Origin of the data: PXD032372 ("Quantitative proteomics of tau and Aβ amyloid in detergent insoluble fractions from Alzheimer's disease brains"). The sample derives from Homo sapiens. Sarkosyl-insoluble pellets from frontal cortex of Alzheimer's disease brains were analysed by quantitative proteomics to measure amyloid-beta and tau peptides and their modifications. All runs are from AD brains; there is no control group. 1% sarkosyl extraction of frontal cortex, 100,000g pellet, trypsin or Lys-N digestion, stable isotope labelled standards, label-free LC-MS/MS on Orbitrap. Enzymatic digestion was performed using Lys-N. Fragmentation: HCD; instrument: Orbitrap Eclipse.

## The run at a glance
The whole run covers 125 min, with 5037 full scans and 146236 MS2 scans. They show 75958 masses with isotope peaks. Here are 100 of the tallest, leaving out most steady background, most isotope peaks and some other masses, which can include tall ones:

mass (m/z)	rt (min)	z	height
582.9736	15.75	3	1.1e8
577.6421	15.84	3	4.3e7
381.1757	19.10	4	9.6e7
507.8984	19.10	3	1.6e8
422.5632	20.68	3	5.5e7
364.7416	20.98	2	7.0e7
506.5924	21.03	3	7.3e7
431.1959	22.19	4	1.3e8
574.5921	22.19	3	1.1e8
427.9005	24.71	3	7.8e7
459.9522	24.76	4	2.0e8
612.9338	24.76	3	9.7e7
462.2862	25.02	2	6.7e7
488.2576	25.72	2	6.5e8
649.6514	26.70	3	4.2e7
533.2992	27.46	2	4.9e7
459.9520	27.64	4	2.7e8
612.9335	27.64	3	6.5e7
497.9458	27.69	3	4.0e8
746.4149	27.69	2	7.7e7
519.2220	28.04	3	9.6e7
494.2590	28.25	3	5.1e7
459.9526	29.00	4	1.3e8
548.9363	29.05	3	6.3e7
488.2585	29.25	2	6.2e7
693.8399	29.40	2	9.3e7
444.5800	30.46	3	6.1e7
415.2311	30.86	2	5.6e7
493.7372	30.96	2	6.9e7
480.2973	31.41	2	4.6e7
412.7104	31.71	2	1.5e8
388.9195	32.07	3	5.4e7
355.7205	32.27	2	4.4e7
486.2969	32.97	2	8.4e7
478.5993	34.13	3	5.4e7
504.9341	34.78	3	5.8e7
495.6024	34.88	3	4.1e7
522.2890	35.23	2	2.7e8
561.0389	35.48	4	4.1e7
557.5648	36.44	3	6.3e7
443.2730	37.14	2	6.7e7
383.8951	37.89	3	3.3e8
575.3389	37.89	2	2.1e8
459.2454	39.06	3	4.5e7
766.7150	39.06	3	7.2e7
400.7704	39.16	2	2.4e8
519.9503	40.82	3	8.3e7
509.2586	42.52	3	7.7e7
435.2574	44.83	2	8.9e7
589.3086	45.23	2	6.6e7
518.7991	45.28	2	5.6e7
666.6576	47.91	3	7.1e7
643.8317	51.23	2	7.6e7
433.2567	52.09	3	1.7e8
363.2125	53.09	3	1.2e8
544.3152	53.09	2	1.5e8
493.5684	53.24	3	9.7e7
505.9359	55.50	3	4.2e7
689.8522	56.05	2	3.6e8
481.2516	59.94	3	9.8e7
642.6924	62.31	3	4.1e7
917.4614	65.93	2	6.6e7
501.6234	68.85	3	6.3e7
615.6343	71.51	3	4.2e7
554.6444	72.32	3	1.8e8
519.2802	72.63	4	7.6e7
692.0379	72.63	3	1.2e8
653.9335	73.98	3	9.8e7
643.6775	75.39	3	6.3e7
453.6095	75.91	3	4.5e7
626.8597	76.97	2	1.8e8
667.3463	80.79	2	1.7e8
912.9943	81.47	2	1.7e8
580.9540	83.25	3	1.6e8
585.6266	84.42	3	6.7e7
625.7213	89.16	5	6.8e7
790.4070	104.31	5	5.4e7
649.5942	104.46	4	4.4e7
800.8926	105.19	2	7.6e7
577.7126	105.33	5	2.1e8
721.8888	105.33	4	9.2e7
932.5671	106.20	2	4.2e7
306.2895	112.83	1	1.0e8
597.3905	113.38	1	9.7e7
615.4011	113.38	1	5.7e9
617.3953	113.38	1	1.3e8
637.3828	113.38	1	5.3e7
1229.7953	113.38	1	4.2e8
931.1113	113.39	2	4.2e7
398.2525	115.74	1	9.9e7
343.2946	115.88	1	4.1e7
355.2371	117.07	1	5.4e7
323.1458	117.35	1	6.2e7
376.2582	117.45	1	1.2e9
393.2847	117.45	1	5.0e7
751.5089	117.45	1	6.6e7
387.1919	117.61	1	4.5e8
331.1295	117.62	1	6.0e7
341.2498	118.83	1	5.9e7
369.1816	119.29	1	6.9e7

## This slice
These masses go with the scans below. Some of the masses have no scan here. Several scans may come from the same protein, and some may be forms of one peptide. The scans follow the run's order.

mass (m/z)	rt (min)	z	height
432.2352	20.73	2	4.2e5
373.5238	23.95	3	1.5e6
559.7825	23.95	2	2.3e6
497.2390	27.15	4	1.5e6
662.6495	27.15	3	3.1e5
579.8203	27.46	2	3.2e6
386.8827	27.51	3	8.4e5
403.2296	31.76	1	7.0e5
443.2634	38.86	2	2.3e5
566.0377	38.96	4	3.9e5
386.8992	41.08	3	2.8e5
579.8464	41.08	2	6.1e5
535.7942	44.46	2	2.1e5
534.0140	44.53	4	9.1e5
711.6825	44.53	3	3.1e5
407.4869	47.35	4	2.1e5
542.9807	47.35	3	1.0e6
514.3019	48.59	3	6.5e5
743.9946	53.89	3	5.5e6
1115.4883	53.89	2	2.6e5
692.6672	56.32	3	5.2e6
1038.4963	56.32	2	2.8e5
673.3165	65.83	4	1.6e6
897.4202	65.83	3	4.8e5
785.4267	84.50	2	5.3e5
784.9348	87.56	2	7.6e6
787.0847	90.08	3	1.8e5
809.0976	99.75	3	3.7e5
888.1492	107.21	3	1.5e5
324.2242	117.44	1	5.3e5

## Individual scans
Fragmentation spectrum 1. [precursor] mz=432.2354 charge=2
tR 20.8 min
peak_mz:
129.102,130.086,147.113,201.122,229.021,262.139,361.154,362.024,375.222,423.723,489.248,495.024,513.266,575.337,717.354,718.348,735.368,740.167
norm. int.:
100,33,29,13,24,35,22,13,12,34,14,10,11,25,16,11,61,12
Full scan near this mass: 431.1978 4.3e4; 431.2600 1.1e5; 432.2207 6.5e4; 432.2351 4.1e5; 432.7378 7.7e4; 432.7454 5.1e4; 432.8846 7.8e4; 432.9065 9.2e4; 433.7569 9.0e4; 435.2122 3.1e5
Peptide: KC[Carbamidomethyl]SLIDK (confident)
Peak labels:
- 147.11: y1
- 262.14: y2
- 375.22: y3
- 575.34: y5
- 735.37: y6
- 489.25: b4
- 717.35: b6
- 129.10: y1-18
- 130.09: y1-17
- 718.35: y6-17
- 423.72: p-17^2
- 201.12: int SL
- 361.15: int C[Carbamidomethyl]SL

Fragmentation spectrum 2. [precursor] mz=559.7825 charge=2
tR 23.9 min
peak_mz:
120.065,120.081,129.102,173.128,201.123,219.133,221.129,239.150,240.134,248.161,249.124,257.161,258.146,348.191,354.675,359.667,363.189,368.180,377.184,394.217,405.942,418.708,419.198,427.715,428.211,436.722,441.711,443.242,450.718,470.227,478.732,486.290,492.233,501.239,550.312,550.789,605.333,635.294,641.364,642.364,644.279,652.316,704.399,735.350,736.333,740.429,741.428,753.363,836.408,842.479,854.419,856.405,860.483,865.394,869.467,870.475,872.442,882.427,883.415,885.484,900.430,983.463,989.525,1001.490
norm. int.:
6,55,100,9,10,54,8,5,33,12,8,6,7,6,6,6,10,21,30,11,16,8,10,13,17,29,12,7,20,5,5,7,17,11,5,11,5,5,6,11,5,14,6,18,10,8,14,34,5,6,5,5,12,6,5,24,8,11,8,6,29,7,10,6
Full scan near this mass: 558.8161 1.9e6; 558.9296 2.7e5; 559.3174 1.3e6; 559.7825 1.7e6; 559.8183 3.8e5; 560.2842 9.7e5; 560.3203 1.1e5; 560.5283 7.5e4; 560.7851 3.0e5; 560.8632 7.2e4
Peptide: KQHGSNTFTV (confident)
Peak labels:
- 219.13: y2
- 257.16: b2
- 394.22: b3
- 652.32: b6
- 753.36: b7
- 377.18: b7^2
- 900.43: b8
- 450.72: b8^2
- 1001.49: b9
- 501.24: b9^2
- 201.12: y2-18
- 348.19: y3-18
- 239.15: b2-18
- 240.13: b2-17
- 635.29: b6-17
- 735.35: b7-18
- 736.33: b7-17
- 368.18: b7-18^2
- 882.43: b8-18
- 883.42: b8-17
- 441.71: b8-18^2
- 983.46: b9-18
- 492.23: b9-18^2
- 221.13: int TF-28
- 249.12: int TF
- 120.08: F immonium

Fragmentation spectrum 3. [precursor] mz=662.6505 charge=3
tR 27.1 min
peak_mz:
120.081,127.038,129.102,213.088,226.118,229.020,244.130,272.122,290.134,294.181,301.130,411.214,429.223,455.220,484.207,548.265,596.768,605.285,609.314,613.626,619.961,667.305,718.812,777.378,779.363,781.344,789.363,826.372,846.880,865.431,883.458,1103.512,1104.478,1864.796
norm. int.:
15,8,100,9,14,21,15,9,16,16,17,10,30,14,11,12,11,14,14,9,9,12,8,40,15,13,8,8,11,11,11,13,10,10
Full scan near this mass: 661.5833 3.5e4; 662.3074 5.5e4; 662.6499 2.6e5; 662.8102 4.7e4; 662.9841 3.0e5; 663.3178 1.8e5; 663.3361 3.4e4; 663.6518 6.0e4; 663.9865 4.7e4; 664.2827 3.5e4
Peptide: KYHPDKNPDNPEAADKF (probable)
Peak labels:
- 294.18: y2
- 777.38: y7
- 1103.51: y10
- 779.36: y14^2
- 429.22: b3
- 548.27: b9^2
- 605.29: b10^2
- 789.36: b14^2
- 846.88: b15^2
- 411.21: b3-18
- 865.43: b7-18
- 596.77: b10-17^2
- 272.12: int EAA
- 484.21: int PEAAD
- 667.31: int PDKNPD
- 120.08: F immonium

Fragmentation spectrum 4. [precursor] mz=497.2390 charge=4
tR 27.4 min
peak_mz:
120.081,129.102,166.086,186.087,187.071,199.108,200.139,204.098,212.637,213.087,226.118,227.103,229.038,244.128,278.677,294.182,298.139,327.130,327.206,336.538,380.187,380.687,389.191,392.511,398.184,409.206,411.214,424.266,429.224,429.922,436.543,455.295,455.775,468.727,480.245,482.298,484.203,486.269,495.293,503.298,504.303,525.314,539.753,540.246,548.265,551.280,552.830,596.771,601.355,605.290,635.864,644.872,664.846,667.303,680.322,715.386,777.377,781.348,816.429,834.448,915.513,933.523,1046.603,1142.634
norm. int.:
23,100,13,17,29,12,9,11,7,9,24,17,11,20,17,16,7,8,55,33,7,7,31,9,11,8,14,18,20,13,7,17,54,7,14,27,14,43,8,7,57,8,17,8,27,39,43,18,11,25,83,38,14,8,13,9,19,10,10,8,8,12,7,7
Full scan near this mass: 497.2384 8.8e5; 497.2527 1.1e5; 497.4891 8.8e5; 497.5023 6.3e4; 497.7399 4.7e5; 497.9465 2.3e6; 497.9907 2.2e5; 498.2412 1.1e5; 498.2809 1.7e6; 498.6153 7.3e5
The same neutral mass as scan 3, in a different charge state and at about the same time. Recurring here: that scan's b3, b9^2, b10^2, y2 and y7.
Peptide: KYHPDKNPDNPEAADKF (confident)
Peak labels:
- 166.09: y1
- 294.18: y2
- 409.21: y3
- 480.25: y4
- 551.28: y5
- 680.32: y6
- 777.38: y7
- 389.19: y7^2
- 429.22: b3
- 548.27: b9^2
- 605.29: b10^2
- 380.19: y7-18^2
- 411.21: b3-18
- 539.75: b9-17^2
- 596.77: b10-17^2
- 298.14: int PEA
- 327.13: int NPD
- 398.18: int YHP
- 484.20: int PEAAD
- 667.30: int PDKNPD
- 120.08: F immonium

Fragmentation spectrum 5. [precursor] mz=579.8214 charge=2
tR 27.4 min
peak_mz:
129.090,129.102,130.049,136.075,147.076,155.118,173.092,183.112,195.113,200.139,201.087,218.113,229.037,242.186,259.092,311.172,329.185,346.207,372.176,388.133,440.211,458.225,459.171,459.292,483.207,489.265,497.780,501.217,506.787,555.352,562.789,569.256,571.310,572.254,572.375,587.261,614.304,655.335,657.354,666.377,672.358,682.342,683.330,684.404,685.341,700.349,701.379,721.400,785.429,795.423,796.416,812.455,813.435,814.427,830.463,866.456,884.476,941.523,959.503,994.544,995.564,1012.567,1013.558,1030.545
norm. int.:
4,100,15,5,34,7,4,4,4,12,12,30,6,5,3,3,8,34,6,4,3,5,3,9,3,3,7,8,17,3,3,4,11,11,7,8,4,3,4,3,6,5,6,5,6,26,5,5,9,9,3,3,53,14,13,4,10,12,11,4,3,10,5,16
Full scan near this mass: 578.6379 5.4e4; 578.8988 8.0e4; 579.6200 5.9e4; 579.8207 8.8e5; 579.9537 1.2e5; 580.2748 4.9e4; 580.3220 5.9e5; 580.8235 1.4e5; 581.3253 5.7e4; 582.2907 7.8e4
Peptide: KAEEELIKAQ (confident)
Peak labels:
- 147.08: y1
- 218.11: y2
- 346.21: y3
- 459.29: y4
- 572.38: y5
- 830.46: y7
- 959.50: y8
- 1030.55: y9
- 200.14: b2
- 329.19: b3
- 458.23: b4
- 587.26: b5
- 700.35: b6
- 813.44: b7
- 941.52: b8
- 1012.57: b9
- 506.79: b9^2
- 130.05: y1-17
- 201.09: y2-17
- 555.35: y5-17
- 812.46: y7-18
- 183.11: b2-17
- 311.17: b3-18
- 440.21: b4-18
- 569.26: b5-18
- 682.34: b6-18
- 683.33: b6-17
- 795.42: b7-18
- 796.42: b7-17
- 497.78: b9-18^2
- 672.36: a6
- 571.31: p-17^2
- 242.19: int IK
- 259.09: int EE
- 372.18: int EEL
- 388.13: int EEE
- 459.17: int AEEE
- 501.22: int EEEL

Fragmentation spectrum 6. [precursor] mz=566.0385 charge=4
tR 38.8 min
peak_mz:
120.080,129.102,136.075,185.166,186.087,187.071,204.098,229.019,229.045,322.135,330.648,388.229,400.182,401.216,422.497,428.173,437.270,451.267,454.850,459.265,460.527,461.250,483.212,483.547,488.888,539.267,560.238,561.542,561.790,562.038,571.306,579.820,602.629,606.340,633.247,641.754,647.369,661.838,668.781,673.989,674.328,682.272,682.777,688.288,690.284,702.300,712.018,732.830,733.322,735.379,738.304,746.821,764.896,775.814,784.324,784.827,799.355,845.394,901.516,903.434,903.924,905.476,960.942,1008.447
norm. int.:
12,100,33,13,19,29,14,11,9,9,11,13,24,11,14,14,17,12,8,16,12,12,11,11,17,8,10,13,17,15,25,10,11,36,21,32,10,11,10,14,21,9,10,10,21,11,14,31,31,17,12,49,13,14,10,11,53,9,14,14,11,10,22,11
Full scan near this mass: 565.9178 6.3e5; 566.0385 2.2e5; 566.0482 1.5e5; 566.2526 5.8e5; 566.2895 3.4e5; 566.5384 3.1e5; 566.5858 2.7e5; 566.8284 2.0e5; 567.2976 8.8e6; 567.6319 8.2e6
Peptide: KLVDYDSARHHYESLQTAK (probable)
Peak labels:
- 647.37: y6
- 903.43: y15^2
- 602.63: y15^3
- 960.94: y16^2
- 673.99: y17^3
- 661.84: b11^2
- 129.10: y1-18
- 561.54: p-18^4
- 561.79: p-17^4
- 136.08: Y immonium
- 562.04: p-17^4 iso1
- 674.33: y17^3 iso1

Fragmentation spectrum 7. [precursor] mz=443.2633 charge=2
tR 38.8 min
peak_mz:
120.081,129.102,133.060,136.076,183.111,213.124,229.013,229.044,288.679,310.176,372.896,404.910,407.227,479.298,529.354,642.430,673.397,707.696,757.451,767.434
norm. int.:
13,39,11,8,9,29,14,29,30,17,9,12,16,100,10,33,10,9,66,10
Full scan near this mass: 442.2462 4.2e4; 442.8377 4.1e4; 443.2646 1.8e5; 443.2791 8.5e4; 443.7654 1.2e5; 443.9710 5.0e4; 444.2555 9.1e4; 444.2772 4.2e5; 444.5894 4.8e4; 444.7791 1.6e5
Peptide: KGPPVPPPP (probable)
Peak labels:
- 213.12: y2
- 310.18: y3
- 407.23: y4
- 479.30: b5
- 288.68: b6^2
- 673.40: b7

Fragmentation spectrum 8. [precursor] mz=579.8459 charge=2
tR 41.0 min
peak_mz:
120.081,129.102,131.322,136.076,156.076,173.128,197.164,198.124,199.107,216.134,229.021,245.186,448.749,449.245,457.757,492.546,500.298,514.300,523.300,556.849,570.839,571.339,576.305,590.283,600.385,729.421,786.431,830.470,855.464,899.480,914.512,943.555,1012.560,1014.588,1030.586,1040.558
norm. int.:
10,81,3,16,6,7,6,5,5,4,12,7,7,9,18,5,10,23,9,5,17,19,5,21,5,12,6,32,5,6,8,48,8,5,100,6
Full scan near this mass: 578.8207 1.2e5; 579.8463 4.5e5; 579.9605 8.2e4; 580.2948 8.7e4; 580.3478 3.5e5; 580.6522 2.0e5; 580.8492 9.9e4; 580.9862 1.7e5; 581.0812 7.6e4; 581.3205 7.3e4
Peptide: KSLTERAQLL (confident)
Peak labels:
- 245.19: y2
- 600.39: y5
- 729.42: y6
- 830.47: y7
- 943.56: y8
- 1030.59: y9
- 216.13: b2
- 914.51: b8
- 457.76: b8^2
- 514.30: b9^2
- 1012.56: y9-18
- 198.12: b2-18
- 199.11: b2-17
- 448.75: b8-18^2
- 449.25: b8-17^2
- 570.84: p-18^2
- 571.34: p-17^2

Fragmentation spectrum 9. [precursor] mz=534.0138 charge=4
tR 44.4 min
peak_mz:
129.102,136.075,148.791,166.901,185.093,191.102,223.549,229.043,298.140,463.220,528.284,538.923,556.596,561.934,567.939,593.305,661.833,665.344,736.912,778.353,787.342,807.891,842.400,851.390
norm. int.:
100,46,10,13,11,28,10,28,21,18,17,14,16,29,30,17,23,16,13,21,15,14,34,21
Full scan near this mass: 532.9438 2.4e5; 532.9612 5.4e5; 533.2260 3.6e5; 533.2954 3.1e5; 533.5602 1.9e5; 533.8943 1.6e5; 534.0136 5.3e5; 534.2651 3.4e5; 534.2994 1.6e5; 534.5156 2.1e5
Peptide: KLVDYDSARHHYESLQTA (probable)
Peak labels:
- 191.10: y2
- 593.31: b10^2
- 661.83: b11^2
- 807.89: b13^2
- 538.92: b13^3
- 851.39: b14^2
- 567.94: b14^3
- 842.40: b14-18^2
- 136.08: Y immonium

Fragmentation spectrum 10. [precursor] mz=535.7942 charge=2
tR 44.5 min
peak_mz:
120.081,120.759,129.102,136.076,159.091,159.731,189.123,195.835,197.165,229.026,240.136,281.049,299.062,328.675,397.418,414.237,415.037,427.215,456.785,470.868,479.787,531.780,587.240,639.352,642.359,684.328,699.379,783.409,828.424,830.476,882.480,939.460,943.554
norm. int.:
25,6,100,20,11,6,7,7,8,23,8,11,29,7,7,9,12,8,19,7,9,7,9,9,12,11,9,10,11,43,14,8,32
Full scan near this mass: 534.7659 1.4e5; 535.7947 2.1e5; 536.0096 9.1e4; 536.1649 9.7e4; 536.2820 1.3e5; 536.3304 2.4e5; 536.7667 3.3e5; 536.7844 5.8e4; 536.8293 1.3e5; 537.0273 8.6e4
Peptide: KSQDPGAVVLG (likely)
Peak labels:
- 189.12: y2
- 684.33: b7
- 783.41: b8
- 882.48: b9

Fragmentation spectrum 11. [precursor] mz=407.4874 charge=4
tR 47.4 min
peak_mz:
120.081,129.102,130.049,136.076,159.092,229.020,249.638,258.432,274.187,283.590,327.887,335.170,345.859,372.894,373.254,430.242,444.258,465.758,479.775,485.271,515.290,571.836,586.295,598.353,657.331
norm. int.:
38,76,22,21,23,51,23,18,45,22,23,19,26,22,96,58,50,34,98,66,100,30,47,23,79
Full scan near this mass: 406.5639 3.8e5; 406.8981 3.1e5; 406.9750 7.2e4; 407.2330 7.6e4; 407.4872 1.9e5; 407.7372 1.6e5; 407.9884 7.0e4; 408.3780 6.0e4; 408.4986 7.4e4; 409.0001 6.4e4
Peptide: KNLELAAVRGSDVRV (probable)
Peak labels:
- 274.19: y2
- 373.25: y3
- 444.26: y8^2
- 479.78: y9^2
- 515.29: y10^2
- 571.84: y11^2
- 485.27: b4
- 598.35: b5

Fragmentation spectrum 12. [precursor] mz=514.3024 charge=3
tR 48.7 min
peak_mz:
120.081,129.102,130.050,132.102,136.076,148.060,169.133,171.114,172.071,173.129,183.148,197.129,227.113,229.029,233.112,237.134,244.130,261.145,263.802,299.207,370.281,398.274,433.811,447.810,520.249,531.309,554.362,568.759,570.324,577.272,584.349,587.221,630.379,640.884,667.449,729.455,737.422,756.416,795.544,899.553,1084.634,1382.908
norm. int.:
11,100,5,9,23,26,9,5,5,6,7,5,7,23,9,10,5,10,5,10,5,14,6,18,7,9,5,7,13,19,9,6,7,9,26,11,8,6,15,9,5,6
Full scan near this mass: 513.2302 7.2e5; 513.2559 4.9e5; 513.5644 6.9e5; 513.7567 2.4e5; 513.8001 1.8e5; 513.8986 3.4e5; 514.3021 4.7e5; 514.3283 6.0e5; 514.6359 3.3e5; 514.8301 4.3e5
Peptide: KDEAKIAKPVSLLE (probable)
Peak labels:
- 148.06: y1
- 261.15: y2
- 244.13: b2
- 640.88: b12^2
- 130.05: y1-18
Likely also present: KGIVVGIKVD (2+, m/z 514.33): y2 233.11, b3 299.21, b4 398.27, b7 667.45, y7 729.46, b8 795.54, y9 899.55

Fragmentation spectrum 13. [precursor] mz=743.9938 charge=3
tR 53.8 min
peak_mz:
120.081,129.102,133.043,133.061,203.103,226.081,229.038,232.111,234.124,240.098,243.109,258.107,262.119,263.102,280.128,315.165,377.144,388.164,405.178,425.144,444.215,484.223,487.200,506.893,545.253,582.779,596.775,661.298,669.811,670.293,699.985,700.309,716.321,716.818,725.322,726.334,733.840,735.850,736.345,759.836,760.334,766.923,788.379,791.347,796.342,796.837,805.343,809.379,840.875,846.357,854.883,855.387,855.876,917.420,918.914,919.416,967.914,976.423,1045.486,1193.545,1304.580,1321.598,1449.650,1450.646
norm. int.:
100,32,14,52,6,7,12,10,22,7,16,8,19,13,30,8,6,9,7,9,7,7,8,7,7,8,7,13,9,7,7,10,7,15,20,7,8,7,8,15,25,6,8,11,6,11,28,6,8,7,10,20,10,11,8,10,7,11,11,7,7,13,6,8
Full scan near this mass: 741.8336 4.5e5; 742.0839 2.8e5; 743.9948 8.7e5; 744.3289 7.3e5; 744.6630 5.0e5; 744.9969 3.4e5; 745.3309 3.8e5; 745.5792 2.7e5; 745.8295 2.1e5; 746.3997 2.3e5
Peptide: KADETKDEQFEQC[Carbamidomethyl]VQNFN (confident)
Peak labels:
- 133.06: y1
- 280.13: y2
- 315.17: b3
- 444.22: b4
- 545.25: b5
- 788.38: b7
- 917.42: b8
- 1045.49: b9
- 596.78: b10^2
- 1321.60: b11
- 661.30: b11^2
- 1449.65: b12
- 725.32: b12^2
- 805.34: b13^2
- 854.88: b14^2
- 918.91: b15^2
- 262.12: y2-18
- 263.10: y2-17
- 377.14: y3-17
- 1304.58: b11-17
- 716.32: b12-18^2
- 716.82: b12-17^2
- 796.34: b13-18^2
- 796.84: b13-17^2
- 846.36: b14-17^2
- 240.10: int EQ-18
- 243.11: int QN
- 258.11: int EQ
- 388.16: int QC[Carbamidomethyl]V
- 405.18: int EQF
- 120.08: F immonium
- 133.04: C(cam) immonium
- 855.39: b14^2 iso1
- 919.42: b15^2 iso1
- 1450.65: b12 iso1

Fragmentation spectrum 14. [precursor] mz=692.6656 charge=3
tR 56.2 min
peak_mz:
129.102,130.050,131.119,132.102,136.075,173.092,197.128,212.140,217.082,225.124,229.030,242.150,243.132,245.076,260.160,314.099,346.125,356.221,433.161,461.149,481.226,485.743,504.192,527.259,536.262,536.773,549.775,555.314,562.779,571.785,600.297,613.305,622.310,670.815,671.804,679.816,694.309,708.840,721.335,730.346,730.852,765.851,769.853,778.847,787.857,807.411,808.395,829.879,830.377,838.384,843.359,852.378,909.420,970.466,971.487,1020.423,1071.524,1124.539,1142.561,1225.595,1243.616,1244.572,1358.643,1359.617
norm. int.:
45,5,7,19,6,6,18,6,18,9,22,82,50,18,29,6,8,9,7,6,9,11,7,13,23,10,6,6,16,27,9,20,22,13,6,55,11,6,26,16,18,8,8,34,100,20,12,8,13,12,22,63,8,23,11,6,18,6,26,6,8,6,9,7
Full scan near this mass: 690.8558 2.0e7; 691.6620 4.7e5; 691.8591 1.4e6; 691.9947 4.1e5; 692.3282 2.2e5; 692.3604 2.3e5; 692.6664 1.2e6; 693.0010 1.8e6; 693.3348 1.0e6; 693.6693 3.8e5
Peptide: KVQAQHDYTATDTDELQL (confident)
Peak labels:
- 132.10: y1
- 260.16: y2
- 807.41: b7
- 970.47: b8
- 485.74: b8^2
- 1071.52: b9
- 536.26: b9^2
- 1142.56: b10
- 571.79: b10^2
- 1243.62: b11
- 622.31: b11^2
- 1358.64: b12
- 679.82: b12^2
- 730.35: b13^2
- 787.86: b14^2
- 852.38: b15^2
- 242.15: y2-18
- 243.13: y2-17
- 356.22: y3-17
- 600.30: y5-17
- 527.26: b9-18^2
- 1124.54: b10-18
- 562.78: b10-18^2
- 1225.60: b11-18
- 613.31: b11-18^2
- 670.82: b12-18^2
- 721.34: b13-18^2
- 778.85: b14-18^2
- 173.09: int TA
- 217.08: int TD
- 245.08: int DE
- 346.13: int TDE
- 461.15: int DTDE
- 136.08: Y immonium
- 730.85: b13^2 iso1

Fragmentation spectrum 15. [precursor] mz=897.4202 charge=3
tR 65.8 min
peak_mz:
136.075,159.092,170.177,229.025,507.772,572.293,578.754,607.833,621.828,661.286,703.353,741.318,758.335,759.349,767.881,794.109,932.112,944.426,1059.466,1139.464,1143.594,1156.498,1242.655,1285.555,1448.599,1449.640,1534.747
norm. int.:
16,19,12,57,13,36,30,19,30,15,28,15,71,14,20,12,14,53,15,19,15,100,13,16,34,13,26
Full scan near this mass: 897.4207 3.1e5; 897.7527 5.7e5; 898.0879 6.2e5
Peptide: KKLNEC[Carbamidomethyl]LQEVYEPDWPGRDEAN (probable)
Peak labels:
- 661.29: y6
- 758.34: y7
- 944.43: y8
- 1059.47: y9
- 1156.50: y10
- 578.75: y10^2
- 1285.56: y11
- 1448.60: y12
- 507.77: b8^2
- 1143.59: b9
- 572.29: b9^2
- 1242.66: b10
- 621.83: b10^2
- 703.35: b11^2
- 1534.75: b12
- 767.88: b12^2
- 741.32: y7-17
- 1139.46: y10-17
- 136.08: Y immonium
- 159.09: W immonium

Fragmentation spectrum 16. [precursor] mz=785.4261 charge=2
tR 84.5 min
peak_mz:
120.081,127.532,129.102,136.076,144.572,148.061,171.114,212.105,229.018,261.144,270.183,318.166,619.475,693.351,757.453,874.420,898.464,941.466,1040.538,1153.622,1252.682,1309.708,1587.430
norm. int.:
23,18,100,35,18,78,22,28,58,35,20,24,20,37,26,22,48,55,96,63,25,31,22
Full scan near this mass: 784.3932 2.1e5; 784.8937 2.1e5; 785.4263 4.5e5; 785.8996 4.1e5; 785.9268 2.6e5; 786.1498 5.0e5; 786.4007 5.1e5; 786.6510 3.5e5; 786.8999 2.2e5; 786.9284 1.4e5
Peptide: KLNQNLN[Deamidated]DVLVGLE (unlikely); else KLN[Deamidated]QNLNDVLVGLE (unlikely); else KLNQN[Deamidated]LNDVLVGLE (unlikely); else KLNQ[Deamidated]NLNDVLVGLE (unlikely)
Peak labels for the leading candidate:
- 148.06: y1
- 261.14: y2
- 318.17: y3
- 941.47: b8
- 1040.54: b9
- 1153.62: b10
- 1252.68: b11
- 1309.71: b12
- 171.11: int GL
- 270.18: int LVG

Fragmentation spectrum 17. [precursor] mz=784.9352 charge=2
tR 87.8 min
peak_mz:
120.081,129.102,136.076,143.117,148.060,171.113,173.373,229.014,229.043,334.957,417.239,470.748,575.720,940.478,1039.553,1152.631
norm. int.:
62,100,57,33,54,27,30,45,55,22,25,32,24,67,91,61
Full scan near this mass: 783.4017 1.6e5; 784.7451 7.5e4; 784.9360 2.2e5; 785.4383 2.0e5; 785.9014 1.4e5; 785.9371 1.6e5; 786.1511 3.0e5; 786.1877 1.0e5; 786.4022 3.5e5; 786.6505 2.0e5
Peptide: KLNQNLNDVLVGLE (probable)
Peak labels:
- 148.06: y1
- 417.24: y4
- 940.48: b8
- 470.75: b8^2
- 1039.55: b9
- 1152.63: b10
- 143.12: int GL-28
- 171.11: int GL

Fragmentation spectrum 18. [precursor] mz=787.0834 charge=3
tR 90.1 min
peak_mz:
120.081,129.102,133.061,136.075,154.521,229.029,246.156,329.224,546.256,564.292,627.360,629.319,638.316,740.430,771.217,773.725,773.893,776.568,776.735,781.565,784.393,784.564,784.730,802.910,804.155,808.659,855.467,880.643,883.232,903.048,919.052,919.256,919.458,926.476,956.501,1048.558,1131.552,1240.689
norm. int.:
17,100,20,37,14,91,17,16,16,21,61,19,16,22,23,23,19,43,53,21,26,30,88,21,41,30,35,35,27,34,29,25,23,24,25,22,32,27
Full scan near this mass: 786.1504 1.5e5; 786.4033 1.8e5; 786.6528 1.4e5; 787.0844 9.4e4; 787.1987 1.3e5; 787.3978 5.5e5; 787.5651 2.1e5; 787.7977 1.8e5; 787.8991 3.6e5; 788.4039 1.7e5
Peptide: KGLTVQQWDALYTDLPNRQL (probable)
Peak labels:
- 627.36: y5
- 740.43: y6
- 855.47: y7
- 956.50: y8
- 802.91: y13^2
- 564.29: b10^2
- 1240.69: b11
- 136.08: Y immonium

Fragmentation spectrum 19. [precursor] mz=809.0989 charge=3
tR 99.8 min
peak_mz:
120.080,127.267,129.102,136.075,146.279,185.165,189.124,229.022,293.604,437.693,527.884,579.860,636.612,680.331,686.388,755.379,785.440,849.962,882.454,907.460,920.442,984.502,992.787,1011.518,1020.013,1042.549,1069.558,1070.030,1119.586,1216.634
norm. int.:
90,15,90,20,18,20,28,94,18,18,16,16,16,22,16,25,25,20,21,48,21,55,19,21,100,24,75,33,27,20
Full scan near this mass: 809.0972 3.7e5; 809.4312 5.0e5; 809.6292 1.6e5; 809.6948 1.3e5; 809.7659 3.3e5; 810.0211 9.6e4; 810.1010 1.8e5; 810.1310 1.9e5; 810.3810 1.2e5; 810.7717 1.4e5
Peptide: KTLVDEVQELEAKSQDPGAVVLG (probable)
Peak labels:
- 189.12: y2
- 785.44: b7
- 1042.55: b9
- 849.96: b15^2
- 907.46: b16^2
- 984.50: b18^2
- 1020.01: b19^2
- 1069.56: b20^2
- 1011.52: b19-17^2

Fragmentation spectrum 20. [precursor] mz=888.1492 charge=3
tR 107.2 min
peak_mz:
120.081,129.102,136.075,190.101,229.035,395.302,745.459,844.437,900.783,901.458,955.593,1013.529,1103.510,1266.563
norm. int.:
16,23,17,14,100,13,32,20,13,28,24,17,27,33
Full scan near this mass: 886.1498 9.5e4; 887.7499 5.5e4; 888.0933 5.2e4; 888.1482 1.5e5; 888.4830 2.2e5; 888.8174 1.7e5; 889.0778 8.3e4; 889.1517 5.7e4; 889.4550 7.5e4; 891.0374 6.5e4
Peptide: KTAAFLLPILSQIYSDGPGEALRAM (probable)
Peak labels:
- 844.44: y8
- 901.46: y9
- 1103.51: y11
- 1266.56: y12
- 745.46: b7
- 955.59: b9
- 120.08: F immonium
- 136.08: Y immonium

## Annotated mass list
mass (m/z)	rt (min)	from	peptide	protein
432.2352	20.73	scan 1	KC[Carbamidomethyl]SLIDK	ALCAM
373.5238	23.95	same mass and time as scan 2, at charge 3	KQHGSNTFTV	BIN1
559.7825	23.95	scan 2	KQHGSNTFTV	BIN1
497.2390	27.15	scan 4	KYHPDKNPDNPEAADKF	DNAJC5
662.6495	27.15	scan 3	KYHPDKNPDNPEAADKF	DNAJC5
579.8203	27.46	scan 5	KAEEELIKAQ	a variant or close relative of BIN1
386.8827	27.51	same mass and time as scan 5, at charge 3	KAEEELIKAQ	a variant or close relative of BIN1
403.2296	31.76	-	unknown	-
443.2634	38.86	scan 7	KGPPVPPPP	BIN1
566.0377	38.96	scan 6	KLVDYDSARHHYESLQTAK	BIN1
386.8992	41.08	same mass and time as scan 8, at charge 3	KSLTERAQLL	ATP8A1
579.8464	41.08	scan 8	KSLTERAQLL	ATP8A1
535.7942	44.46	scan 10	KSQDPGAVVLG (uncertain)	ATP8A1, if the peptide is right
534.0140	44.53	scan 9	KLVDYDSARHHYESLQTA	BIN1
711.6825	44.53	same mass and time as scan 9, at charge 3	KLVDYDSARHHYESLQTA	BIN1
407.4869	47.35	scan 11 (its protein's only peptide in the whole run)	KNLELAAVRGSDVRV	MECR (rests on one peptide)
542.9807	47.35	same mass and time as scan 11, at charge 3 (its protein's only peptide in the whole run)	KNLELAAVRGSDVRV	MECR (rests on one peptide)
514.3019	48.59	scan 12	KDEAKIAKPVSLLE	BIN1
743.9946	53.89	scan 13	KADETKDEQFEQC[Carbamidomethyl]VQNFN	BIN1
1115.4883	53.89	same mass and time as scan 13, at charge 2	KADETKDEQFEQC[Carbamidomethyl]VQNFN	BIN1
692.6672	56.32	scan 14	KVQAQHDYTATDTDELQL	BIN1
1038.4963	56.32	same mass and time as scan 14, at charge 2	KVQAQHDYTATDTDELQL	BIN1
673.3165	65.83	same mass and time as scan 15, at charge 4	KKLNEC[Carbamidomethyl]LQEVYEPDWPGRDEAN	BIN1
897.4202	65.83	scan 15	KKLNEC[Carbamidomethyl]LQEVYEPDWPGRDEAN	BIN1
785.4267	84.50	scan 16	KLNQNLN[Deamidated]DVLVGLE (site uncertain)	BIN1
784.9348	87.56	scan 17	KLNQNLNDVLVGLE	BIN1
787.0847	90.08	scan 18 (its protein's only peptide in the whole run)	KGLTVQQWDALYTDLPNRQL	PGM3 (rests on one peptide)
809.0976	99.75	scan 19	KTLVDEVQELEAKSQDPGAVVLG	ATP8A1
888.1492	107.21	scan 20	KTAAFLLPILSQIYSDGPGEALRAM	DDX3X
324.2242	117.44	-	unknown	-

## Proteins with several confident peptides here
- Scans 2, 5, 6, 7, 9, 12, 13, 14, 15, 16 and 17: 10 peptides of Myc box-dependent-interacting protein 1 (BIN1, O00499) or of its close relatives.
- Scans 8 and 19: 2 peptides of Phospholipid-transporting ATPase IA (ATP8A1, Q9Y2Q0). These scans cover residues 1078-1110 of its 1164 residues. Scan 10 may belong here too.